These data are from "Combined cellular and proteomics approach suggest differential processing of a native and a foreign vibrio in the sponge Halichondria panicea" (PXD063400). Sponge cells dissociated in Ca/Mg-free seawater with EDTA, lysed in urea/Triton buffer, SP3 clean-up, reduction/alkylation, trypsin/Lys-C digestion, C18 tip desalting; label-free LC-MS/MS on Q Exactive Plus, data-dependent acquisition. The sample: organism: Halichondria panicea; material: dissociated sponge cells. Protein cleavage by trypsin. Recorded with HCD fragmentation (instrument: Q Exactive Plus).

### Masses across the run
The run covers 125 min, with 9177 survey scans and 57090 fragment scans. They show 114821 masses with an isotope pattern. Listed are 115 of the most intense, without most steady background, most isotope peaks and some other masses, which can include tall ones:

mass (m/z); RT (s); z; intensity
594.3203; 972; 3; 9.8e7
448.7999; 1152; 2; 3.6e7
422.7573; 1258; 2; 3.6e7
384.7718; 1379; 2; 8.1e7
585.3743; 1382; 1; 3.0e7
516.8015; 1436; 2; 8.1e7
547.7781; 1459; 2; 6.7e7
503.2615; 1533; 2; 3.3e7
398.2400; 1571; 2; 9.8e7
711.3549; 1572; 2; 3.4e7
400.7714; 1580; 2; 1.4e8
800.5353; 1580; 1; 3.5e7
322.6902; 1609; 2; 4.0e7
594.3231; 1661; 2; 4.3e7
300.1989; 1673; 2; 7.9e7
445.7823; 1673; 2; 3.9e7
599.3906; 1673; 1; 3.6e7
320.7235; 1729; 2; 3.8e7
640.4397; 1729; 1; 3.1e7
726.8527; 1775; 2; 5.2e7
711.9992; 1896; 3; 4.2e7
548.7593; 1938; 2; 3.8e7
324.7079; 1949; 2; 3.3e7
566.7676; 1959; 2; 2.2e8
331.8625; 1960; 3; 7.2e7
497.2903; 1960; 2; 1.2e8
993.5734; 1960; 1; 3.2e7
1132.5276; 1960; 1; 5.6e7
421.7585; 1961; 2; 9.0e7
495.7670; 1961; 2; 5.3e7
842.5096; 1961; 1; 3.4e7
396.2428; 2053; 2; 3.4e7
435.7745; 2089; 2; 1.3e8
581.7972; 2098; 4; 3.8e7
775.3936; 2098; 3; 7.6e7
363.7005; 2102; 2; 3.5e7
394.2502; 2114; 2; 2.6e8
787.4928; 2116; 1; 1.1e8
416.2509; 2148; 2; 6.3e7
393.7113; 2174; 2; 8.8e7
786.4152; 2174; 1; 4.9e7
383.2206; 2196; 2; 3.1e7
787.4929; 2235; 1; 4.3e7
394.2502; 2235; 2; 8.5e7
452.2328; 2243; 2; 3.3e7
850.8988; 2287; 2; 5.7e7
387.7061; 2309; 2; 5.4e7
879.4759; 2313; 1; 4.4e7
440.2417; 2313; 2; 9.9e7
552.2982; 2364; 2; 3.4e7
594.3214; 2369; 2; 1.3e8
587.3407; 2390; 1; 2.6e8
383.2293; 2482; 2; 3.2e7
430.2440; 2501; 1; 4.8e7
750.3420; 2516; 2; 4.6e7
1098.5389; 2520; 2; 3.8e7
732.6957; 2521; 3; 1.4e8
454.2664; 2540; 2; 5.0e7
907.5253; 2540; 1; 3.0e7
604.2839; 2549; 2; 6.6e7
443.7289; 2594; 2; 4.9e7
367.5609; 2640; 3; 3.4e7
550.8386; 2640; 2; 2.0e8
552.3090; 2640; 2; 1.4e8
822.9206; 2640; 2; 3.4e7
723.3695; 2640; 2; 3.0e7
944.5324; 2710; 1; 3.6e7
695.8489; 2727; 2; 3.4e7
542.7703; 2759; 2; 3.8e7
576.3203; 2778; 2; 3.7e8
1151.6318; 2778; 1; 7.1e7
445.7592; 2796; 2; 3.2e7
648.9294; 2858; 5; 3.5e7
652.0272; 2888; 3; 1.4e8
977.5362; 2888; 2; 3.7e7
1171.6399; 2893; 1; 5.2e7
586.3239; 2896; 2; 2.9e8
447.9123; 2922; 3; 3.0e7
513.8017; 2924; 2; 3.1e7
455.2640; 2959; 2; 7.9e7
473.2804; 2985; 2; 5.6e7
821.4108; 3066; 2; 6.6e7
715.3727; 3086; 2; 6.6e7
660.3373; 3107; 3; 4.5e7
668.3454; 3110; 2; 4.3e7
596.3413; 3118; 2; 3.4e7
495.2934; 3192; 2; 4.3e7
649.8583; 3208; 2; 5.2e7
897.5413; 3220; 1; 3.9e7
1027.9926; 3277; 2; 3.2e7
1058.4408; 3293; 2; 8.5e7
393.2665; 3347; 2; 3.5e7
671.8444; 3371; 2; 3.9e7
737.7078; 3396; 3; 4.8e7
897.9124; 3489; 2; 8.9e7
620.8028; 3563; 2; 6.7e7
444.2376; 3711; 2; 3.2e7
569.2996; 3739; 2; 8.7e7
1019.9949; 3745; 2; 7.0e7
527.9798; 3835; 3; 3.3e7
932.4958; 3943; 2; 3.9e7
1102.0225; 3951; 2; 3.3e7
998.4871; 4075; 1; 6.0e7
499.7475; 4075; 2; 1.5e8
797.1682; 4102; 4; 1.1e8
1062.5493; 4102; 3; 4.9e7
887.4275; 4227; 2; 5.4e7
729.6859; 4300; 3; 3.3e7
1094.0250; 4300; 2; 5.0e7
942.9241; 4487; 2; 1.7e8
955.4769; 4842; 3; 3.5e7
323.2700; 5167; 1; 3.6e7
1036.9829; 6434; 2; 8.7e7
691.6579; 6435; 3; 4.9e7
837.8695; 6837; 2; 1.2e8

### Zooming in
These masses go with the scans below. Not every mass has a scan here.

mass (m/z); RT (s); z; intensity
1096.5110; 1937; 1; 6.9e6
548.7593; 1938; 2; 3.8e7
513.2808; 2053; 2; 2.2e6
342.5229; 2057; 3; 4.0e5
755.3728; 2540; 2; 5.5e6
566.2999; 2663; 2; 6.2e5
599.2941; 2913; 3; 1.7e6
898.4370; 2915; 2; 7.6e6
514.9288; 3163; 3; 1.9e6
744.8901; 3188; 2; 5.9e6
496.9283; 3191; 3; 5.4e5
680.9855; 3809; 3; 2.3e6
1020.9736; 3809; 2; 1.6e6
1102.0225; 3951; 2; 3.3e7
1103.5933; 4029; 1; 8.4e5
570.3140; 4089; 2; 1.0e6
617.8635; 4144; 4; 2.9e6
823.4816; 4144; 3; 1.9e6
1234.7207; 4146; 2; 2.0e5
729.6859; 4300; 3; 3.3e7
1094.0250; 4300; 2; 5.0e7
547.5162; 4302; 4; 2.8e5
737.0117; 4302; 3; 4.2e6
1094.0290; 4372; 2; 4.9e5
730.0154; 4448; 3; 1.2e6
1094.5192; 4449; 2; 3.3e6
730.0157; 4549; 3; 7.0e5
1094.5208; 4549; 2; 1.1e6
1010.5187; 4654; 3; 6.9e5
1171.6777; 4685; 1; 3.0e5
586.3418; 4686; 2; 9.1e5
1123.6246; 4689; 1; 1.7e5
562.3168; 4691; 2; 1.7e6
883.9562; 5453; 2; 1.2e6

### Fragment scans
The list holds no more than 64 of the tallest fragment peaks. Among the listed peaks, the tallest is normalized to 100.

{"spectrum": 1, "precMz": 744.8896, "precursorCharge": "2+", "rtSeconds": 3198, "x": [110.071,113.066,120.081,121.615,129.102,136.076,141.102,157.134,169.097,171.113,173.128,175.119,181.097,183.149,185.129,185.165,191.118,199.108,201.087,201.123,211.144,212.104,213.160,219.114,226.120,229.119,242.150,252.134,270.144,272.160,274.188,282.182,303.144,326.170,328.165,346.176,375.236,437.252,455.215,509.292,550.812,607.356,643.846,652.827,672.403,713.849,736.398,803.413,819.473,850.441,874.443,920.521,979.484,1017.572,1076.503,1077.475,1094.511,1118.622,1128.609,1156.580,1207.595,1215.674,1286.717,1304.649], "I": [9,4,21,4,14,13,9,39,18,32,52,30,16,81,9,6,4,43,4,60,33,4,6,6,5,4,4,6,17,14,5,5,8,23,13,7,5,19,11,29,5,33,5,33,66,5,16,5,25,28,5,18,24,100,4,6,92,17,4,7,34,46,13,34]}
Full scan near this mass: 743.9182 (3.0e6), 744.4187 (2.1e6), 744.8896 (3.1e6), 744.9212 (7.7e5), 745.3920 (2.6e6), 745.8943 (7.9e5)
Proposed sequence: AIPLDENEGVYIR
ID confidence: secure
Alternative assignments: none
Ion assignments: 136.076 imm. Y | 157.134 a2 | 175.119 y1 | 185.129 b2 | 282.182 b3 | 326.170 int(PLD) | 455.215 int(PLDE) | 607.356 y5 | 652.827 y11++ | 736.398 y6 | 850.441 y7 | 979.484 y8 | 1076.503 y9-H2O | 1077.475 y9-NH3 | 1094.511 y9 | 1207.595 y10 | 1304.649 y11

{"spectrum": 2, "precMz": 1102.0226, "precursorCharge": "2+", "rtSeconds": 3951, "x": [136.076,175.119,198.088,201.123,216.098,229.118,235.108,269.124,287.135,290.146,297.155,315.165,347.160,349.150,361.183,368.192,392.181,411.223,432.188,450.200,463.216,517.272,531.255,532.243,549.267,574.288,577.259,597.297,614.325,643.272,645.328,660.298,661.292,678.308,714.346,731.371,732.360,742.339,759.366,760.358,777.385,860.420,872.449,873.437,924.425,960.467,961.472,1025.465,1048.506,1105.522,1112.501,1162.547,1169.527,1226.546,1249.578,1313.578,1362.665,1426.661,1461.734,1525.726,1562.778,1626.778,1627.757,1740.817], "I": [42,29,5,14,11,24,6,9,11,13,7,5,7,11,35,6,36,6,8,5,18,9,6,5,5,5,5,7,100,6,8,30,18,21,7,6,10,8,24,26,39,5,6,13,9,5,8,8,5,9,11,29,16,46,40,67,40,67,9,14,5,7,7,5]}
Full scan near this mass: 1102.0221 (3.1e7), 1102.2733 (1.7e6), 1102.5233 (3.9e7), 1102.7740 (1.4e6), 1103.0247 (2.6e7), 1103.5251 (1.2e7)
Proposed sequence: no confident match

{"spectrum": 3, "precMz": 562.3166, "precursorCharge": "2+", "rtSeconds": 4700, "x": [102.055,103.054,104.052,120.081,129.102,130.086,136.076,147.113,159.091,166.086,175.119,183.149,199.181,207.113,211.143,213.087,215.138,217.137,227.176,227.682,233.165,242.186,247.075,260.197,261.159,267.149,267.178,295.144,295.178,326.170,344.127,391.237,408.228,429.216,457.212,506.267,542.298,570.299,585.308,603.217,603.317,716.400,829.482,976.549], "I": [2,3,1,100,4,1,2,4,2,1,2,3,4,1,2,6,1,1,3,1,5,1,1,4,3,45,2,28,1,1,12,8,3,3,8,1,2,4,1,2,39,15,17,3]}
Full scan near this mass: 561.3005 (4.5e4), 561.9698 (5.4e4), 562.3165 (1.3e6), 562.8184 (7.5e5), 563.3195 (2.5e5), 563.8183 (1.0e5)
Proposed sequence: FFILPDMLK
ID confidence: secure
Alternative assignments: none
Ion assignments: 104.052 imm. M | 120.081 imm. F | 129.102 y1-H2O | 130.086 y1-NH3 | 147.113 y1 | 183.149 int(LP-CO) | 199.181 int(IL-CO) | 211.143 int(LP) | 213.087 int(PD) | 227.176 int(IL) | 233.165 int(FI-CO) | 242.186 y2-H2O | 247.075 int(DM) | 260.197 y2 | 261.159 int(FI) | 267.149 a2 | 295.144 b2 | 326.170 int(LPD) | 344.127 int(PDM) | 391.237 y3 | 408.228 b3 | 457.212 int(LPDM) | 506.267 y4 | 585.308 y5-H2O | 603.317 y5 | 716.400 y6 | 829.482 y7 | 976.549 y8

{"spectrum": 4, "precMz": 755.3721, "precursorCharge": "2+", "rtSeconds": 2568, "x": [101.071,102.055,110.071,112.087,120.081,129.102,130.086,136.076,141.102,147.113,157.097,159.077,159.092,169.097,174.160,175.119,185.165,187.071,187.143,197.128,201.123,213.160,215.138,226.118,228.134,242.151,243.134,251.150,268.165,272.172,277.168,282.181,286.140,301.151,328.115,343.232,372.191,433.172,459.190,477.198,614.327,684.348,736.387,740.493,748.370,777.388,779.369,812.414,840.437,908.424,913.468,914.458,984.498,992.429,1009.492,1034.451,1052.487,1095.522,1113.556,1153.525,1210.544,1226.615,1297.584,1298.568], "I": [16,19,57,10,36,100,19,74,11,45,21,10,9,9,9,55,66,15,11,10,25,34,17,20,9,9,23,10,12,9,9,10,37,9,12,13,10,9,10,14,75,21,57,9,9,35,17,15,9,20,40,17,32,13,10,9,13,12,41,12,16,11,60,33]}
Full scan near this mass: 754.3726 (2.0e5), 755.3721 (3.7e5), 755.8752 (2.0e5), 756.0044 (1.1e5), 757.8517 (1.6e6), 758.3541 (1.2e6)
Proposed sequence: VLSGGSTM[Oxidation]FPGVADR
ID confidence: probable
Alternative assignments: VLSGGSTMFP[Oxidation]GVADR (outside chance)
Ion assignments, assuming the first: 112.087 imm. R-NH3 | 120.081 imm. F | 175.119 y1 | 185.165 a2 | 213.160 b2 | 228.134 int(GVA) | 282.181 b3-H2O | 286.140 int(VAD) | 372.191 y7-H2O++ | 614.327 y6 | 908.424 y8 | 1009.492 y9 | 1153.525 y11 | 1210.544 y12 | 1297.584 y13

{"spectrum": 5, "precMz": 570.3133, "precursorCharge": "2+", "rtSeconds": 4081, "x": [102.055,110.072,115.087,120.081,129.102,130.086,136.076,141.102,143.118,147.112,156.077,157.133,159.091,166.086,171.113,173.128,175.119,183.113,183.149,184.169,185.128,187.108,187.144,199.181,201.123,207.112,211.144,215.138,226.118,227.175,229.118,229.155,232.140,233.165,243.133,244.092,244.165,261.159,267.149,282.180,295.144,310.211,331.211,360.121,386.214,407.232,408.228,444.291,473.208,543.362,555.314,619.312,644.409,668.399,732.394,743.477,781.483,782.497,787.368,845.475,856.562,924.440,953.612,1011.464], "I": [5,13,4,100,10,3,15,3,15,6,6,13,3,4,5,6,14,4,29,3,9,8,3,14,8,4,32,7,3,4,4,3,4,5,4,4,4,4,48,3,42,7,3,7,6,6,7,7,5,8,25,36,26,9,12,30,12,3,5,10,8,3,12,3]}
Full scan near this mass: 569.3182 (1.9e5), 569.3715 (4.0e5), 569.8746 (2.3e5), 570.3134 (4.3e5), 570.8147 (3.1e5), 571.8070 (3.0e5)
Compared with scan 3, this peptide measures about 15.99 Da heavier. Shared peaks include that scan's b2, b3 and y1. Moved by the same mass: scan 3's y3 to 407.232, y5 to 619.312, y6 to 732.394, y7 to 845.475.
Proposed sequence: FFILPDM[Oxidation]LK
ID confidence: secure
Alternative assignments: none
Ion assignments: 120.081 imm. F | 129.102 y1-H2O | 130.086 y1-NH3 | 147.112 y1 | 267.149 a2 | 295.144 b2 | 360.121 int(PDM[Oxidation]) | 407.232 y3 | 408.228 b3 | 473.208 int(LPDM[Oxidation]) | 555.314 y5-CH4SO | 619.312 y5 | 668.399 y6-CH4SO | 732.394 y6 | 781.483 y7-CH4SO | 845.475 y7

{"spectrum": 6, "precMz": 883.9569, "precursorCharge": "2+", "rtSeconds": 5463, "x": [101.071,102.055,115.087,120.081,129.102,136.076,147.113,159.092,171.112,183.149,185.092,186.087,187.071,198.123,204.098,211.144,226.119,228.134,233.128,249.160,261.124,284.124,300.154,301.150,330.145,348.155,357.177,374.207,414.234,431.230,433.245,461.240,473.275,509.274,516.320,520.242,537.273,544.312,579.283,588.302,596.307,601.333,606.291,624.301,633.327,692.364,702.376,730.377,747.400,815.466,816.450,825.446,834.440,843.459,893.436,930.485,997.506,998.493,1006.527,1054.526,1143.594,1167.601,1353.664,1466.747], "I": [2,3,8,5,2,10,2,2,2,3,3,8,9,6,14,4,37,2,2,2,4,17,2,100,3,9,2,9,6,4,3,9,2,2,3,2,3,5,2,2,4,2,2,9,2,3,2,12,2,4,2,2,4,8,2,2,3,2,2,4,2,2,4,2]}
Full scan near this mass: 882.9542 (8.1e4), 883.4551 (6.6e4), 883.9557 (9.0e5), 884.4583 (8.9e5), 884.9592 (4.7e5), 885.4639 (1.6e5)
Proposed sequence: SPYIYPLYGLGELPQG
ID confidence: uncertain
Alternative assignments: SPYLYPLYGLGELPQG (uncertain)
Ion assignments, assuming the first: 101.071 imm. Q | 102.055 imm. E | 136.076 imm. Y | 171.112 int(GL) | 183.149 int(PL-CO) | 185.092 b2 | 186.087 y2-H2O | 187.071 y2-NH3 | 198.123 int(PQ-CO) | 204.098 y2 | 211.144 int(PL) | 226.119 int(PQ) | 228.134 int(GLG) | 233.128 int(PY-CO) | 261.124 int(PY) | 284.124 y3-NH3 | 300.154 int(LGE) | 301.150 y3 | 330.145 b3-H2O | 348.155 b3 | 357.177 int(GLGE) | 374.207 int(PYI) | 414.234 y4 | 431.230 int(PLYG) | 433.245 a4 | 461.240 b4 | 537.273 int(PYIY) | 544.312 int(PLYGL) | 596.307 a5 | 601.333 int(PLYGLG) | 606.291 b5-H2O | 624.301 b5 | 834.440 b7 | 997.506 b8 | 1054.526 b9 | 1143.594 y11 | 1167.601 b10 | 1353.664 b12 | 1466.747 b13

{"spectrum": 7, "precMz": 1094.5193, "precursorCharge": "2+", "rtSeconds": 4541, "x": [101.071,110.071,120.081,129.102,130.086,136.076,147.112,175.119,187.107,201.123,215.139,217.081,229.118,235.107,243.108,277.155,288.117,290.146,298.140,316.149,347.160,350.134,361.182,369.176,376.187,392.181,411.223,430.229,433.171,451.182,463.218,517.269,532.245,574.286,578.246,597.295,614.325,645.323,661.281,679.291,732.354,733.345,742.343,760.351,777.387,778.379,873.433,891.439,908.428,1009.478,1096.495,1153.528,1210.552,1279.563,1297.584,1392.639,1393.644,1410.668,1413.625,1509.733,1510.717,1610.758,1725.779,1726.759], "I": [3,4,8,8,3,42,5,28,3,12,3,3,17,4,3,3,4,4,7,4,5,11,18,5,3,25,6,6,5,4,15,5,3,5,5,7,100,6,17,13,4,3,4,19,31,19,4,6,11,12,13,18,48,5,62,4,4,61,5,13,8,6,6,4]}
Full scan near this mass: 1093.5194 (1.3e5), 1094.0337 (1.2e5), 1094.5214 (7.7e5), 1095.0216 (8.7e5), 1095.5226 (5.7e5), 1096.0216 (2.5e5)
Compared with scan 4, the neutral mass is about 678.29 Da heavier. The peaks in common include scan 4's y1, y6, y8, y9, y11, y12 and y13. Moved by the same mass: scan 4's b2 to 891.439 (b8 here).
Proposed sequence: DLYAN[Deamidated]TVLSGGSTM[Oxidation]FPGVADR
ID confidence: secure
Alternative assignments: none
Ion assignments: 120.081 imm. F | 136.076 imm. Y | 175.119 y1 | 201.123 a2 | 217.081 int(N[Deamidated]T) | 229.118 b2 | 235.107 int(YA) | 277.155 int(LY) | 288.117 int(AN[Deamidated]T) | 290.146 y2 | 298.140 int(N[Deamidated]TV-H2O) | 316.149 int(N[Deamidated]TV) | 350.134 int(YAN[Deamidated]) | 361.182 y3 | 392.181 b3 | 451.182 int(YAN[Deamidated]T) | 463.218 b4 | 517.269 y5 | 578.246 b5 | 597.295 y6-NH3 | 614.325 y6 | 661.281 b6-H2O | 679.291 b6 | 760.351 b7-H2O | 873.433 b8-H2O | 891.439 b8 | 908.428 y8 | 1009.478 y9 | 1153.528 y11 | 1210.552 y12 | 1279.563 y13-H2O | 1297.584 y13 | 1393.644 y14-NH3 | 1410.668 y14 | 1509.733 y15

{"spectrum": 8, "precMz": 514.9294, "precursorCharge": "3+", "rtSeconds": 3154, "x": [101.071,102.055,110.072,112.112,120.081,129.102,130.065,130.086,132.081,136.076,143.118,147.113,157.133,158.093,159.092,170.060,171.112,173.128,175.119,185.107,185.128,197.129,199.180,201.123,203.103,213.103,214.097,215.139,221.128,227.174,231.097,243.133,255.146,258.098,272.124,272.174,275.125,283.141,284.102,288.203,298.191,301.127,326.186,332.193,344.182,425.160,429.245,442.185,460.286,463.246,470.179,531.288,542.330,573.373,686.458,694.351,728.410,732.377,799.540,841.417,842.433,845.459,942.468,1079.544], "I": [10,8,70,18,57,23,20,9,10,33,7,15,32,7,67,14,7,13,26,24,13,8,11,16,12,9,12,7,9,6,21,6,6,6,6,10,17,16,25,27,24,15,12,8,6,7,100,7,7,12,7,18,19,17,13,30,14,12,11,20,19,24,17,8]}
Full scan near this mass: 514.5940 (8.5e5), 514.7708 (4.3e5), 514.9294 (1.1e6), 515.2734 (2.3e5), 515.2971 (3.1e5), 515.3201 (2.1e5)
Proposed sequence: IWHYTFYNELR isolated at M+1
ID confidence: probable
Alternative assignments: none
Ion assignments: 102.055 imm. E | 110.072 imm. H | 120.081 imm. F | 136.076 imm. Y | 158.093 y1-NH3 | 159.092 imm. W | 175.119 y1 | 272.174 a2 | 288.203 y2 | 531.288 y4 | 694.351 y5 | 841.417 y6 | 942.468 y7

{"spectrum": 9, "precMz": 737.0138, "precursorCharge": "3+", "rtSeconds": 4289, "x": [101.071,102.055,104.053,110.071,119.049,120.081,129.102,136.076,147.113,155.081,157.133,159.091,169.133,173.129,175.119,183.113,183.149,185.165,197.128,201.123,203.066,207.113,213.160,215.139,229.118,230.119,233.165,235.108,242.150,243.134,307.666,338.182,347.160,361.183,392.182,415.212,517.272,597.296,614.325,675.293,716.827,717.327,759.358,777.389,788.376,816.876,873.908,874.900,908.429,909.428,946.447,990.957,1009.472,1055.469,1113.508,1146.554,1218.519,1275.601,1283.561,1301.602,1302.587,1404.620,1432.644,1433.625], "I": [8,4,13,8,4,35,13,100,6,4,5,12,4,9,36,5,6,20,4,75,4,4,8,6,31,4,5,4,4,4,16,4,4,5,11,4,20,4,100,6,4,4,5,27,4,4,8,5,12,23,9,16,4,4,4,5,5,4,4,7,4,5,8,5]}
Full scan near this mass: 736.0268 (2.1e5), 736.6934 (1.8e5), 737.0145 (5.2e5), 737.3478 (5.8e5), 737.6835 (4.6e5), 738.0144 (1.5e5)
Proposed sequence: unknown

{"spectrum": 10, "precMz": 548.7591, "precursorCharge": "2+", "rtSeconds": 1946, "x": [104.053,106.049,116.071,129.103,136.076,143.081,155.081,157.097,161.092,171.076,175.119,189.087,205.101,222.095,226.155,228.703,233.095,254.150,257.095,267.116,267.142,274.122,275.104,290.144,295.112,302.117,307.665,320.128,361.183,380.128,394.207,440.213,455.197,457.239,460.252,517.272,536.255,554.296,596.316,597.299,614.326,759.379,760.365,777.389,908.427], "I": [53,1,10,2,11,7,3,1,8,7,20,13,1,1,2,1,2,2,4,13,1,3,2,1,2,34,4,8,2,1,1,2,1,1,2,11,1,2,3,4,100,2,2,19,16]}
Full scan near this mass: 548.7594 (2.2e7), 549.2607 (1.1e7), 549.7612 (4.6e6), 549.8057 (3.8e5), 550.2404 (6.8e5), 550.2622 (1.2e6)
Against scan 7, this peptide measures about 1091.52 Da lighter. Shared peaks include that scan's y1, y2, y3, y5 and y8.
Proposed sequence: STMFP[Oxidation]GVADR
ID confidence: probable
Alternative assignments: none
Ion assignments: 104.053 imm. M | 129.103 int(GV-CO) | 157.097 int(GV) | 161.092 a2 | 171.076 b2-H2O | 175.119 y1 | 189.087 b2 | 205.101 int(TM-CO) | 233.095 int(TM) | 290.144 y2 | 302.117 b3-H2O | 320.128 b3 | 361.183 y3 | 460.252 y4 | 517.272 y5 | 759.379 y7-H2O | 760.365 y7-NH3 | 777.389 y7 | 908.427 y8

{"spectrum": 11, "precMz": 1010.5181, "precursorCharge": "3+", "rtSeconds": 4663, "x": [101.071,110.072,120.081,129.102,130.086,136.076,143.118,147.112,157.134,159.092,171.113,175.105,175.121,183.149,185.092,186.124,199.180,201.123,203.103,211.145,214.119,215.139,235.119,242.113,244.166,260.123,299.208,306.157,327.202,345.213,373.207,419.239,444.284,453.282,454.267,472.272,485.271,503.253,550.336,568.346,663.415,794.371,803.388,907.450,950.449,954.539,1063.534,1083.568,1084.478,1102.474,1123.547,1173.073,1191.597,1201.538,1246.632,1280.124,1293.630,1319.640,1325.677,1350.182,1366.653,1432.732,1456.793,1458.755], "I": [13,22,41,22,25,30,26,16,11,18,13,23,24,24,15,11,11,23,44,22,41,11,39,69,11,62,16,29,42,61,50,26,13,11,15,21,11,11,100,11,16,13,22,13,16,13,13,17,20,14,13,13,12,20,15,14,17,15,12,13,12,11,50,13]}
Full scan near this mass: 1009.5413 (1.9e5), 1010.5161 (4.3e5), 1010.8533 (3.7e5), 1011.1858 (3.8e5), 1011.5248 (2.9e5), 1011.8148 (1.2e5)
Proposed sequence: TTGIVFDSGDGVSHTVPIYEGYALPHAII
ID confidence: uncertain
Alternative assignments: TTGIVFDSGDGVSHTVPIYEGYALPHAIL (uncertain)
Ion assignments, assuming the first: 110.072 imm. H | 120.081 imm. F | 136.076 imm. Y | 143.118 int(GI-CO) | 171.113 int(GI) | 175.105 a2 | 183.149 int(PI-CO) | 185.092 b2-H2O | 201.123 int(TV) | 203.103 b2 | 211.145 int(PI) | 235.119 int(PH) | 242.113 b3-H2O | 260.123 b3 | 306.157 int(PHA) | 345.213 a4 | 373.207 b4 | 419.239 int(ALPH) | 444.284 a5 | 453.282 y4 | 454.267 b5-H2O | 472.272 b5 | 503.253 int(PIYE) | 550.336 y5 | 663.415 y6 | 803.388 b8-H2O | 954.539 y9 | 1083.568 y10 | 1246.632 y11 | 1280.124 b25-H2O++ | 1456.793 y13

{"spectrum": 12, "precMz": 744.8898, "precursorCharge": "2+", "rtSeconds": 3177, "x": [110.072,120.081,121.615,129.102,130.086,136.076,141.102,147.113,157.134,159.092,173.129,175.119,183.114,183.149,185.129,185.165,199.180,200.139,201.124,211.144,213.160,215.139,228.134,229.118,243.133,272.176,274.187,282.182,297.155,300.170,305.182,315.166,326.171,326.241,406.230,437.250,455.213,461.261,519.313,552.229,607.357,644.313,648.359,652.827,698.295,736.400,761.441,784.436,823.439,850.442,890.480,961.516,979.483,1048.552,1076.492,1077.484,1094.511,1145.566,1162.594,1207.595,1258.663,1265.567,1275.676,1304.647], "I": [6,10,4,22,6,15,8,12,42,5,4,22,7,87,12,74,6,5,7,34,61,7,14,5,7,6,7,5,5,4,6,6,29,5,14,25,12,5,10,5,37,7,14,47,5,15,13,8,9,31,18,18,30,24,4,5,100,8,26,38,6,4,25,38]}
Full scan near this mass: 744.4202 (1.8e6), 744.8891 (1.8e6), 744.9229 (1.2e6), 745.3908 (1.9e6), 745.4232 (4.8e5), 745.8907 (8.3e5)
The same precursor as scan 1 and at about the same time. The peaks in common include scan 1's y5, y6, y7, y8, y9, y10, y11 and y11++.
Proposed sequence: AIPLDENEGVYIR
ID confidence: secure
Alternative assignments: none
Ion assignments: 136.076 imm. Y | 157.134 a2 | 175.119 y1 | 185.129 b2 | 282.182 b3 | 326.171 int(PLD) | 455.213 int(PLDE) | 607.357 y5 | 644.313 y11-NH3++ | 652.827 y11++ | 698.295 int(PLDENE) | 736.400 y6 | 850.442 y7 | 979.483 y8 | 1076.492 y9-H2O | 1077.484 y9-NH3 | 1094.511 y9 | 1207.595 y10 | 1304.647 y11

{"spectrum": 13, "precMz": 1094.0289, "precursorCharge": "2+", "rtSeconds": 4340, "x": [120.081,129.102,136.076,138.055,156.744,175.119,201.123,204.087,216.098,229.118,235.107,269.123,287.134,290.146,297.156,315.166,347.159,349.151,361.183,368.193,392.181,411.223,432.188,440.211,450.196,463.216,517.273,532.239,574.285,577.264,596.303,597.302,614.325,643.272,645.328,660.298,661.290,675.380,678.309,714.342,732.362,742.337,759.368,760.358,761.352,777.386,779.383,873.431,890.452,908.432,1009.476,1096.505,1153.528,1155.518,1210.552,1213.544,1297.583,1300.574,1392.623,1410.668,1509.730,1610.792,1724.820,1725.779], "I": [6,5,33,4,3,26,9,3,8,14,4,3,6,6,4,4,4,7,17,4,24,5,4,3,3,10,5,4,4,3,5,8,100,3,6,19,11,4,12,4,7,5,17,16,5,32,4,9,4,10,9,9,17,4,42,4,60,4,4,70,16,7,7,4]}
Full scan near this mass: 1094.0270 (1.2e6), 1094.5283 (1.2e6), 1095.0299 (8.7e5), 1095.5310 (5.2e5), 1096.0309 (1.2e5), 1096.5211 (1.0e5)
Compared with scan 7, the neutral mass is about 0.98 Da lighter. Shared peaks include that scan's y6, y8, y9, y11, y12, y13, y14 and y15. Moved by the same mass: scan 7's b5 to 577.264, b6 to 678.309.
Proposed sequence: DLYANTVLSGGSTM[Oxidation]FPGVADR
ID confidence: secure
Alternative assignments: none
Ion assignments: 120.081 imm. F | 136.076 imm. Y | 175.119 y1 | 201.123 a2 | 216.098 int(NT) | 229.118 b2 | 235.107 int(YA) | 269.123 int(ANT-H2O) | 287.134 int(ANT) | 290.146 y2 | 297.156 int(NTV-H2O) | 315.166 int(NTV) | 349.151 int(YAN) | 361.183 y3 | 392.181 b3 | 440.211 int(PGVAD) | 450.196 int(YANT) | 463.216 b4 | 517.273 y5 | 577.264 b5 | 597.302 y6-NH3 | 614.325 y6 | 660.298 b6-H2O | 678.309 b6 | 759.368 b7-H2O | 760.358 b7-NH3 | 873.431 b8-NH3 | 908.432 y8 | 1009.476 y9 | 1096.505 y10 | 1153.528 y11 | 1210.552 y12 | 1297.583 y13 | 1410.668 y14 | 1509.730 y15 | 1610.792 y16 | 1724.820 y17

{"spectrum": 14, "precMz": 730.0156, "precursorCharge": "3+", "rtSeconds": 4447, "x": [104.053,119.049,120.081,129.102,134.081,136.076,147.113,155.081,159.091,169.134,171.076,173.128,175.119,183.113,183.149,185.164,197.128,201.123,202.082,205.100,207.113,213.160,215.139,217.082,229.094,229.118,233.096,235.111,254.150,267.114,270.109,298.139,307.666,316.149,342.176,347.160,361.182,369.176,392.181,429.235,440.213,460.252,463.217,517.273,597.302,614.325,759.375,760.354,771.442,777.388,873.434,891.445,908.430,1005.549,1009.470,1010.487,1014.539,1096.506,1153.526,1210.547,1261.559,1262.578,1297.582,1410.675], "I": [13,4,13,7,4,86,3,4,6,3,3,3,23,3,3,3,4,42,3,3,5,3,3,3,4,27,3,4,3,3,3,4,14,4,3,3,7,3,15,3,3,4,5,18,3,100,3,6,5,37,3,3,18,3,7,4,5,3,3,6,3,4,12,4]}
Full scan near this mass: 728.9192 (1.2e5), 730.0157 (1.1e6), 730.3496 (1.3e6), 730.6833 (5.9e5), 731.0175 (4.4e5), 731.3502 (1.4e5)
The same neutral mass as scan 7, in a different charge state, but 2 min earlier. Recurring here: scan 7's y5, y6, y8, y9, y11, y12, y13 and y14.
Proposed sequence: DLYAN[Deamidated]TVLSGGSTM[Oxidation]FPGVADR
ID confidence: probable
Alternative assignments: DLYANTVLSGGSTM[Oxidation]FPGVADR isolated at M+1 (outside chance)
Ion assignments, assuming the first: 104.053 imm. M | 120.081 imm. F | 136.076 imm. Y | 155.081 int(PG) | 175.119 y1 | 185.164 int(VL-CO) | 201.123 a2 | 202.082 int(SGG) | 213.160 int(VL) | 217.082 int(N[Deamidated]T) | 229.118 b2 | 254.150 int(PGV) | 298.139 int(N[Deamidated]TV-H2O) | 307.666 y6++ | 316.149 int(N[Deamidated]TV) | 361.182 y3 | 392.181 b3 | 429.235 int(N[Deamidated]TVL) | 440.213 int(PGVAD) | 460.252 y4 | 463.217 b4 | 517.273 y5 | 597.302 y6-NH3 | 614.325 y6 | 760.354 b7-H2O | 873.434 b8-H2O | 891.445 b8 | 908.430 y8 | 1009.470 y9 | 1096.506 y10 | 1153.526 y11 | 1210.547 y12 | 1262.578 b13-H2O | 1297.582 y13 | 1410.675 y14

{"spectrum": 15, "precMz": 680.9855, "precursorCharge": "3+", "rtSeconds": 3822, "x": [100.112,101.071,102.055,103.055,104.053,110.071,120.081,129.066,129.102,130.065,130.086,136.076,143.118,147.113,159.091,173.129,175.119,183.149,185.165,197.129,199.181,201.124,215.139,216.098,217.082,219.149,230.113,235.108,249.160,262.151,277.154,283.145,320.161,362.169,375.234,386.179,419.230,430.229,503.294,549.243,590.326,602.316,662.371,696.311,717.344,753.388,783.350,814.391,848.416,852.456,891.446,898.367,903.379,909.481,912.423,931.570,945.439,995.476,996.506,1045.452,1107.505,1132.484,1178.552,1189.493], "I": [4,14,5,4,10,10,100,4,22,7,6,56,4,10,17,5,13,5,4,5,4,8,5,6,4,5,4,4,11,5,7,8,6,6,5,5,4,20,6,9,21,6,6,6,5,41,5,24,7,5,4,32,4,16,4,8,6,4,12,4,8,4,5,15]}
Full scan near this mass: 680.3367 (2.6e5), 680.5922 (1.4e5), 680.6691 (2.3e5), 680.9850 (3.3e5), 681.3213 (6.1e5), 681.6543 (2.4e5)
Proposed sequence: RNDYFSDFSGVYSQISR
ID confidence: secure
Alternative assignments: none
Ion assignments: 101.071 imm. Q | 120.081 imm. F | 136.076 imm. Y | 173.129 int(IS-CO) | 175.119 y1 | 201.124 int(IS) | 216.098 int(SQ) | 235.108 int(FS) | 262.151 y2 | 320.161 int(GVY) | 375.234 y3 | 386.179 b3 | 503.294 y4 | 549.243 b4 | 590.326 y5 | 696.311 b5 | 753.388 y6 | 783.350 b6 | 852.456 y7 | 898.367 b7 | 909.481 y8 | 996.506 y9 | 1189.493 b10

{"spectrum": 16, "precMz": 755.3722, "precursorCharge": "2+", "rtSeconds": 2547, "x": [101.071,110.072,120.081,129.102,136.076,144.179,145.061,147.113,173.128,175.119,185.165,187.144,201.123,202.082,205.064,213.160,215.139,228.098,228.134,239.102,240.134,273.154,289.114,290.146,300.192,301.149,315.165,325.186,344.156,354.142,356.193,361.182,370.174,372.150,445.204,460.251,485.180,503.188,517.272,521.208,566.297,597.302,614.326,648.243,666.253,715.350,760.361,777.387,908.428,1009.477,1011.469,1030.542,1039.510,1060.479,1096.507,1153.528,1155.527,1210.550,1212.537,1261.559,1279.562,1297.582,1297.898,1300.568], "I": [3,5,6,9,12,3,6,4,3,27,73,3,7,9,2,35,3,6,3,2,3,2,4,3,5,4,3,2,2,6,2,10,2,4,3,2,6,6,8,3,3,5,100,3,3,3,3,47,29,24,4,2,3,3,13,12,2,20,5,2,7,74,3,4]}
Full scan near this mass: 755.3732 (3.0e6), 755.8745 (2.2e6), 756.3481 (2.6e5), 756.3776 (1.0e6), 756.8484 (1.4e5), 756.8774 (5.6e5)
Same precursor as scan 4 and at about the same time. A modification may sit on another residue here, which would move the fragments between the two sites. Recurring here: scan 4's b2, y1, y8, y9, y11, y12 and y13.
Proposed sequence: VLSGGSTMFP[Oxidation]GVADR
ID confidence: uncertain
Alternative assignments: VLSGGSTM[Oxidation]FPGVADR (uncertain)
Ion assignments, assuming the first: 120.081 imm. F | 145.061 int(SG) | 173.128 int(LS-CO) | 175.119 y1 | 185.165 a2 | 201.123 int(LS) | 202.082 int(SGG) | 213.160 b2 | 228.134 int(GVA) | 289.114 int(SGGS) | 290.146 y2 | 300.192 b3 | 315.165 int(LSGG) | 344.156 y3-NH3 | 361.182 y3 | 460.251 y4 | 517.272 y5 | 715.350 b8-H2O | 760.361 y7-NH3 | 777.387 y7 | 908.428 y8 | 1009.477 y9 | 1096.507 y10 | 1153.528 y11 | 1210.550 y12 | 1279.562 y13-H2O | 1297.582 y13

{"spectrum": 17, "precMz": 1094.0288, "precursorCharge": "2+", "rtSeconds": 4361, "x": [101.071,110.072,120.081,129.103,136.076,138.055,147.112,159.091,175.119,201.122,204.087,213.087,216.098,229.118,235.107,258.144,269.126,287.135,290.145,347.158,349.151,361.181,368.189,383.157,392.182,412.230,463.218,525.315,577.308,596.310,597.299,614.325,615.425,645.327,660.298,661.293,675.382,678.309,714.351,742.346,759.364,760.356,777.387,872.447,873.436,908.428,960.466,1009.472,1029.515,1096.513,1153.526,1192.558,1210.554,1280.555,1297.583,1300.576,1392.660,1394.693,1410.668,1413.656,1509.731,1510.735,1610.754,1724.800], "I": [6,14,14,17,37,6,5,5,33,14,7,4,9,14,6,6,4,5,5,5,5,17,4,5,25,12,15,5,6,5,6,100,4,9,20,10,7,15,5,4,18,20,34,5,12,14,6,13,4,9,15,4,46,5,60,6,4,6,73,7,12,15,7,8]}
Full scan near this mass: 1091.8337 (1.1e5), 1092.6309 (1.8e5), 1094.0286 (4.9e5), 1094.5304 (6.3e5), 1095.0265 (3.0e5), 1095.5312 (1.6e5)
Same precursor as scan 13 and at about the same time. The peaks in common include that scan's y8, y9, y10, y11, y12, y13, y14 and y15.
Proposed sequence: DLYANTVLSGGSTM[Oxidation]FPGVADR
ID confidence: secure
Alternative assignments: none
Ion assignments: 120.081 imm. F | 136.076 imm. Y | 175.119 y1 | 201.122 a2 | 216.098 int(NT) | 229.118 b2 | 235.107 int(YA) | 258.144 int(LSG) | 269.126 int(ANT-H2O) | 287.135 int(ANT) | 290.145 y2 | 349.151 int(YAN) | 361.181 y3 | 392.182 b3 | 463.218 b4 | 596.310 y6-H2O | 597.299 y6-NH3 | 614.325 y6 | 660.298 b6-H2O | 678.309 b6 | 759.364 b7-H2O | 760.356 b7-NH3 | 777.387 b7 | 872.447 b8-H2O | 873.436 b8-NH3 | 908.428 y8 | 960.466 b9-NH3 | 1009.472 y9 | 1096.513 y10 | 1153.526 y11 | 1210.554 y12 | 1280.555 y13-NH3 | 1297.583 y13 | 1392.660 y14-H2O | 1410.668 y14 | 1509.731 y15 | 1510.735 y15 isotope

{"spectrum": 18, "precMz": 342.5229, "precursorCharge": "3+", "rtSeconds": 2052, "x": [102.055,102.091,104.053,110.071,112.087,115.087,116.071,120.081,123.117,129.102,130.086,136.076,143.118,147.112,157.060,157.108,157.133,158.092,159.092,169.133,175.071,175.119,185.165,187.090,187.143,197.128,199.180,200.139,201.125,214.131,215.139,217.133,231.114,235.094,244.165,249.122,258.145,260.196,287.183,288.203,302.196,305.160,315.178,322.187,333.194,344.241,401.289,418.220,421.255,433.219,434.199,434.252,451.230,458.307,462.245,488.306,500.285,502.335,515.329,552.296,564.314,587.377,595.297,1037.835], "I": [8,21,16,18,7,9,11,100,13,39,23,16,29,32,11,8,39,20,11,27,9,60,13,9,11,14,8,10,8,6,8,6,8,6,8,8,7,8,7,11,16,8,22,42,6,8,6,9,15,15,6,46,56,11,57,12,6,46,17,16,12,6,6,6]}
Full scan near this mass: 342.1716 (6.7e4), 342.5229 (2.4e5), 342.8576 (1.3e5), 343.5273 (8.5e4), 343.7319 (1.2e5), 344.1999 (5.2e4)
Proposed sequence: RGTFIEFR
ID confidence: secure
Alternative assignments: none
Ion assignments: 102.055 imm. E | 112.087 imm. R-NH3 | 120.081 imm. F | 157.108 y1-H2O | 158.092 b3++ | 175.119 y1 | 214.131 b2 | 287.183 a3 | 305.160 y2-NH3 | 315.178 b3 | 322.187 y2 | 433.219 y3-H2O | 434.199 y3-NH3 | 434.252 a4 | 451.230 y3 | 462.245 b4 | 564.314 y4

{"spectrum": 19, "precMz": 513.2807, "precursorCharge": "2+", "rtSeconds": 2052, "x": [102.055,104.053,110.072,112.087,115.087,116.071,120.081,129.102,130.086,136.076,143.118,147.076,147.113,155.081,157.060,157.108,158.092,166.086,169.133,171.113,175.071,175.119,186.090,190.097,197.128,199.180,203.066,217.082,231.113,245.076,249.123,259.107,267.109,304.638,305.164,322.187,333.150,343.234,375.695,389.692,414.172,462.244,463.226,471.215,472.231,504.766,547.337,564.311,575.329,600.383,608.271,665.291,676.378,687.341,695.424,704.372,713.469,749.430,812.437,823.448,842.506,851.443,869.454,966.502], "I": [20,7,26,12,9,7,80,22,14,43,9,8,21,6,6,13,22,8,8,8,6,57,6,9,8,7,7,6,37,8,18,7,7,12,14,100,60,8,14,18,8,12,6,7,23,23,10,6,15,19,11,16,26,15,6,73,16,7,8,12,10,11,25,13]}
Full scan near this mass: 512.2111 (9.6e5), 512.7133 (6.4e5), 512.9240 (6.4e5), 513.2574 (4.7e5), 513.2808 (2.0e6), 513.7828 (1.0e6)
Same neutral mass as scan 18, at another charge and at about the same time. Shared peaks include scan 18's b4, y1, y2 and y4.
Proposed sequence: RGTFIEFR
ID confidence: probable
Alternative assignments: none
Ion assignments: 102.055 imm. E | 112.087 imm. R-NH3 | 120.081 imm. F | 157.108 y1-H2O | 158.092 y1-NH3 | 175.119 y1 | 231.113 int(TF-H2O) | 249.123 int(TF) | 305.164 y2-NH3 | 322.187 y2 | 462.244 b4 | 504.766 prec-NH3++ | 547.337 a5 | 564.311 y4 | 575.329 b5 | 676.378 a6 | 687.341 b6-NH3 | 704.372 b6 | 812.437 y6 | 823.448 a7 | 851.443 b7 | 869.454 y7

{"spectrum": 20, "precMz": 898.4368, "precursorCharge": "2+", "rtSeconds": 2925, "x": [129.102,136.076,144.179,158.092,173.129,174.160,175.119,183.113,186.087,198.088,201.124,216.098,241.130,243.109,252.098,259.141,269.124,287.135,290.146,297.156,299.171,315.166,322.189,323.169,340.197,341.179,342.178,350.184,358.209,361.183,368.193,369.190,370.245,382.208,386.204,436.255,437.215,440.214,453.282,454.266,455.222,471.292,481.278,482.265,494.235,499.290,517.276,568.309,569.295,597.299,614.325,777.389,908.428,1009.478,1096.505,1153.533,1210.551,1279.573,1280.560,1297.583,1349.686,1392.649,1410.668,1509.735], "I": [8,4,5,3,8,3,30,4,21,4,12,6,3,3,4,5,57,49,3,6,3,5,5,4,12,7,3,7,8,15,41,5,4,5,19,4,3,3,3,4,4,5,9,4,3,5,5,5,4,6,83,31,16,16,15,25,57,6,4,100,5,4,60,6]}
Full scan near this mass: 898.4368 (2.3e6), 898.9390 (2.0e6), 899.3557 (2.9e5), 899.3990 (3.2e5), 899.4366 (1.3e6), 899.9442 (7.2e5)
Against scan 4, the neutral mass is about 286.13 Da heavier. Shared peaks include that scan's y1, y6, y8, y9, y11, y12 and y13. Moved by the same mass: that scan's b2 to 499.290 (b5 here).
Proposed sequence: ANTVLSGGSTM[Oxidation]FPGVADR
ID confidence: secure
Alternative assignments: none
Ion assignments: 158.092 a2 | 173.129 int(TV-CO) | 175.119 y1 | 183.113 int(TV-H2O) | 186.087 b2 | 198.088 int(NT-H2O) | 201.124 int(TV) | 216.098 int(NT) | 259.141 a3 | 269.124 b3-H2O | 287.135 b3 | 290.146 y2 | 297.156 int(NTV-H2O) | 315.166 int(NTV) | 358.209 a4 | 361.183 y3 | 368.193 b4-H2O | 386.204 b4 | 440.214 int(PGVAD) | 471.292 a5 | 481.278 b5-H2O | 482.265 b5-NH3 | 499.290 b5 | 517.276 y5 | 568.309 b6-H2O | 569.295 b6-NH3 | 597.299 y6-NH3 | 614.325 y6 | 908.428 y8 | 1009.478 y9 | 1096.505 y10 | 1153.533 y11 | 1210.551 y12 | 1279.573 y13-H2O | 1280.560 y13-NH3 | 1297.583 y13 | 1392.649 y14-H2O | 1410.668 y14 | 1509.735 y15

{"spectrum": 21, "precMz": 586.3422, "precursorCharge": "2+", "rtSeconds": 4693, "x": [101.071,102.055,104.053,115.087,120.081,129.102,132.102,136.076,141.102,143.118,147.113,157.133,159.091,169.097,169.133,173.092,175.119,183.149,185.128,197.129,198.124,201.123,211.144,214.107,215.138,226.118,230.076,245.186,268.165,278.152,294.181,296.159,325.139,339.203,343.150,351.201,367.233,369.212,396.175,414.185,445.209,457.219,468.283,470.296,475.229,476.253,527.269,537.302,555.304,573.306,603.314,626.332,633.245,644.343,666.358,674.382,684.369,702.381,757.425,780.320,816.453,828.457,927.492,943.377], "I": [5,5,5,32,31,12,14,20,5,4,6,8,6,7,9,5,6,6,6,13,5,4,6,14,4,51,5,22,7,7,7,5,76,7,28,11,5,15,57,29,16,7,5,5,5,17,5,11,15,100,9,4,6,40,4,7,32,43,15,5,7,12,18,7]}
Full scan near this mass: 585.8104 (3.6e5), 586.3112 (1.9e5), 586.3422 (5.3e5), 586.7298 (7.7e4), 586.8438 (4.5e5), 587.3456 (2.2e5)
Proposed sequence: EIVALAPPTMK isolated at M+2
ID confidence: secure
Alternative assignments: none
Ion assignments: 102.055 a1 | 104.053 imm. M | 129.102 y1-H2O | 147.113 y1 | 215.138 a2 | 278.152 y2 | 296.159 int(PPT) | 476.253 y4 | 573.306 y5 | 626.332 y6-H2O | 644.343 y6 | 757.425 y7 | 828.457 y8

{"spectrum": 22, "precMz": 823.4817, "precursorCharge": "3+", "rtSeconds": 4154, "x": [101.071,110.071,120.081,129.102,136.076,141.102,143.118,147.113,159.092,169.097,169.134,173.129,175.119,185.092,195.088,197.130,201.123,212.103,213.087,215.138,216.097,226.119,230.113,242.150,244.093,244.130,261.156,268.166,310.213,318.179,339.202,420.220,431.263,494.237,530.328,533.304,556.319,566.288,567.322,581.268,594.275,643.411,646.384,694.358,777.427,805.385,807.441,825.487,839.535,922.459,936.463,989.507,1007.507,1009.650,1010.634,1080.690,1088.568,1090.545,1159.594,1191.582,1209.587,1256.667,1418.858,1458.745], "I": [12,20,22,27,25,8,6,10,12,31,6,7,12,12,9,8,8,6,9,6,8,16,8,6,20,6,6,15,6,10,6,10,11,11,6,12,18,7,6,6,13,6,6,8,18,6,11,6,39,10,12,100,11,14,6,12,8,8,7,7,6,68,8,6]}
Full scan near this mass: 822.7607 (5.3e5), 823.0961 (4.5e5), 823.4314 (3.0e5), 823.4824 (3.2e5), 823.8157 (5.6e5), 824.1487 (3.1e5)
Proposed sequence: NELHSLLDKPQLAGIPVLVLGNK
ID confidence: secure
Alternative assignments: none
Ion assignments: 101.071 imm. Q | 110.071 imm. H | 129.102 y1-H2O | 147.113 y1 | 216.097 a2 | 242.150 int(LAG) | 244.093 b2 | 244.130 y2-NH3 | 261.156 y2 | 268.166 int(GIP) | 310.213 int(IPV) | 318.179 y3 | 339.202 int(PQL) | 431.263 y4 | 494.237 b4 | 530.328 y5 | 581.268 b5 | 643.411 y6 | 694.358 b6 | 807.441 b7 | 839.535 y8 | 922.459 b8 | 1009.650 y10 | 1080.690 y11 | 1418.858 y14

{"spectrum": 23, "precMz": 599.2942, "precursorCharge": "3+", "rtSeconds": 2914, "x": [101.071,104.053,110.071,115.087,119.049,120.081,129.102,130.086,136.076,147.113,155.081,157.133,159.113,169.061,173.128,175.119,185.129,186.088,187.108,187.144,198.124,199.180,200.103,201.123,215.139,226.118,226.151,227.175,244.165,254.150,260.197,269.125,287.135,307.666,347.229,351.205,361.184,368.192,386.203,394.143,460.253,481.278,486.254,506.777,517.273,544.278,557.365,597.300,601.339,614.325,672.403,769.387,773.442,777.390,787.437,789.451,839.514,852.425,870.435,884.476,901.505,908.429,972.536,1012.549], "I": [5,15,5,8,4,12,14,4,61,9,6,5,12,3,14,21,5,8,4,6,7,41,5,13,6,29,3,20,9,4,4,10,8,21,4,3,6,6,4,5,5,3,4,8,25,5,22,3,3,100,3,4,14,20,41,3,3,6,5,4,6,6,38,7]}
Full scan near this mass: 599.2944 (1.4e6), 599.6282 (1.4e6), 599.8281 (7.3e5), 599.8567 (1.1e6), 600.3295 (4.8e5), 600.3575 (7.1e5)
The same neutral mass as scan 20, in a different charge state and at about the same time. The peaks in common include that scan's b2, b3, b4, y1, y3, y5, y6 and y8.
Proposed sequence: ANTVLSGGSTM[Oxidation]FPGVADR
ID confidence: secure
Alternative assignments: none
Ion assignments: 104.053 imm. M | 120.081 imm. F | 169.061 b2-NH3 | 175.119 y1 | 186.088 b2 | 254.150 int(PGV) | 269.125 b3-H2O | 287.135 b3 | 307.666 y6++ | 361.184 y3 | 368.192 b4-H2O | 386.203 b4 | 460.253 y4 | 481.278 b5-H2O | 517.273 y5 | 597.300 y6-NH3 | 614.325 y6 | 769.387 b9-H2O | 870.435 b10-H2O | 908.429 y8

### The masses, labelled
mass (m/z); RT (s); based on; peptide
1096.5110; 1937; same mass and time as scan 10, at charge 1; STMFP[Oxidation]GVADR
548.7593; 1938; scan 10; STMFP[Oxidation]GVADR
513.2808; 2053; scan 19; RGTFIEFR
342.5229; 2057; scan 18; RGTFIEFR
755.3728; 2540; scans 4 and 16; VLSGGSTM[Oxidation]FPGVADR (site uncertain)
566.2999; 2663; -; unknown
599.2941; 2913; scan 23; ANTVLSGGSTM[Oxidation]FPGVADR
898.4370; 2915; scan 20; ANTVLSGGSTM[Oxidation]FPGVADR
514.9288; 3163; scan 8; IWHYTFYNELR isolated at M+1
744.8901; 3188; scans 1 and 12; AIPLDENEGVYIR
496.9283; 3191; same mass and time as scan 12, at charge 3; AIPLDENEGVYIR
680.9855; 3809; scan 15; RNDYFSDFSGVYSQISR
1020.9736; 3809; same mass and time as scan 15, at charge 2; RNDYFSDFSGVYSQISR
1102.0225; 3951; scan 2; unknown
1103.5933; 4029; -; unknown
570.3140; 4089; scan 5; FFILPDM[Oxidation]LK
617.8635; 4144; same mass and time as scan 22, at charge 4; NELHSLLDKPQLAGIPVLVLGNK
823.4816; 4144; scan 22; NELHSLLDKPQLAGIPVLVLGNK
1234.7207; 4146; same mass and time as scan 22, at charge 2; NELHSLLDKPQLAGIPVLVLGNK
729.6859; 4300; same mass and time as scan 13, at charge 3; DLYANTVLSGGSTM[Oxidation]FPGVADR
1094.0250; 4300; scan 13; DLYANTVLSGGSTM[Oxidation]FPGVADR
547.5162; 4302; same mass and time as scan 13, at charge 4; DLYANTVLSGGSTM[Oxidation]FPGVADR
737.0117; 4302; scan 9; unknown
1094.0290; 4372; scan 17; DLYANTVLSGGSTM[Oxidation]FPGVADR
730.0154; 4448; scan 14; DLYAN[Deamidated]TVLSGGSTM[Oxidation]FPGVADR
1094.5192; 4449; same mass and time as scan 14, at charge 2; DLYAN[Deamidated]TVLSGGSTM[Oxidation]FPGVADR
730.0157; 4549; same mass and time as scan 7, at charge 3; DLYAN[Deamidated]TVLSGGSTM[Oxidation]FPGVADR
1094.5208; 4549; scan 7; DLYAN[Deamidated]TVLSGGSTM[Oxidation]FPGVADR
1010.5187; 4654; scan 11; TTGIVFDSGDGVSHTVPIYEGYALPHAII (I or L uncertain)
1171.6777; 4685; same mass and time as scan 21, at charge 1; EIVALAPPTMK isolated at M+2
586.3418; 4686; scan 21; EIVALAPPTMK isolated at M+2
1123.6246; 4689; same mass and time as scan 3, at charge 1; FFILPDMLK
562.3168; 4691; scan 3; FFILPDMLK
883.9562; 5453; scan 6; SPYIYPLYGLGELPQG (I or L uncertain)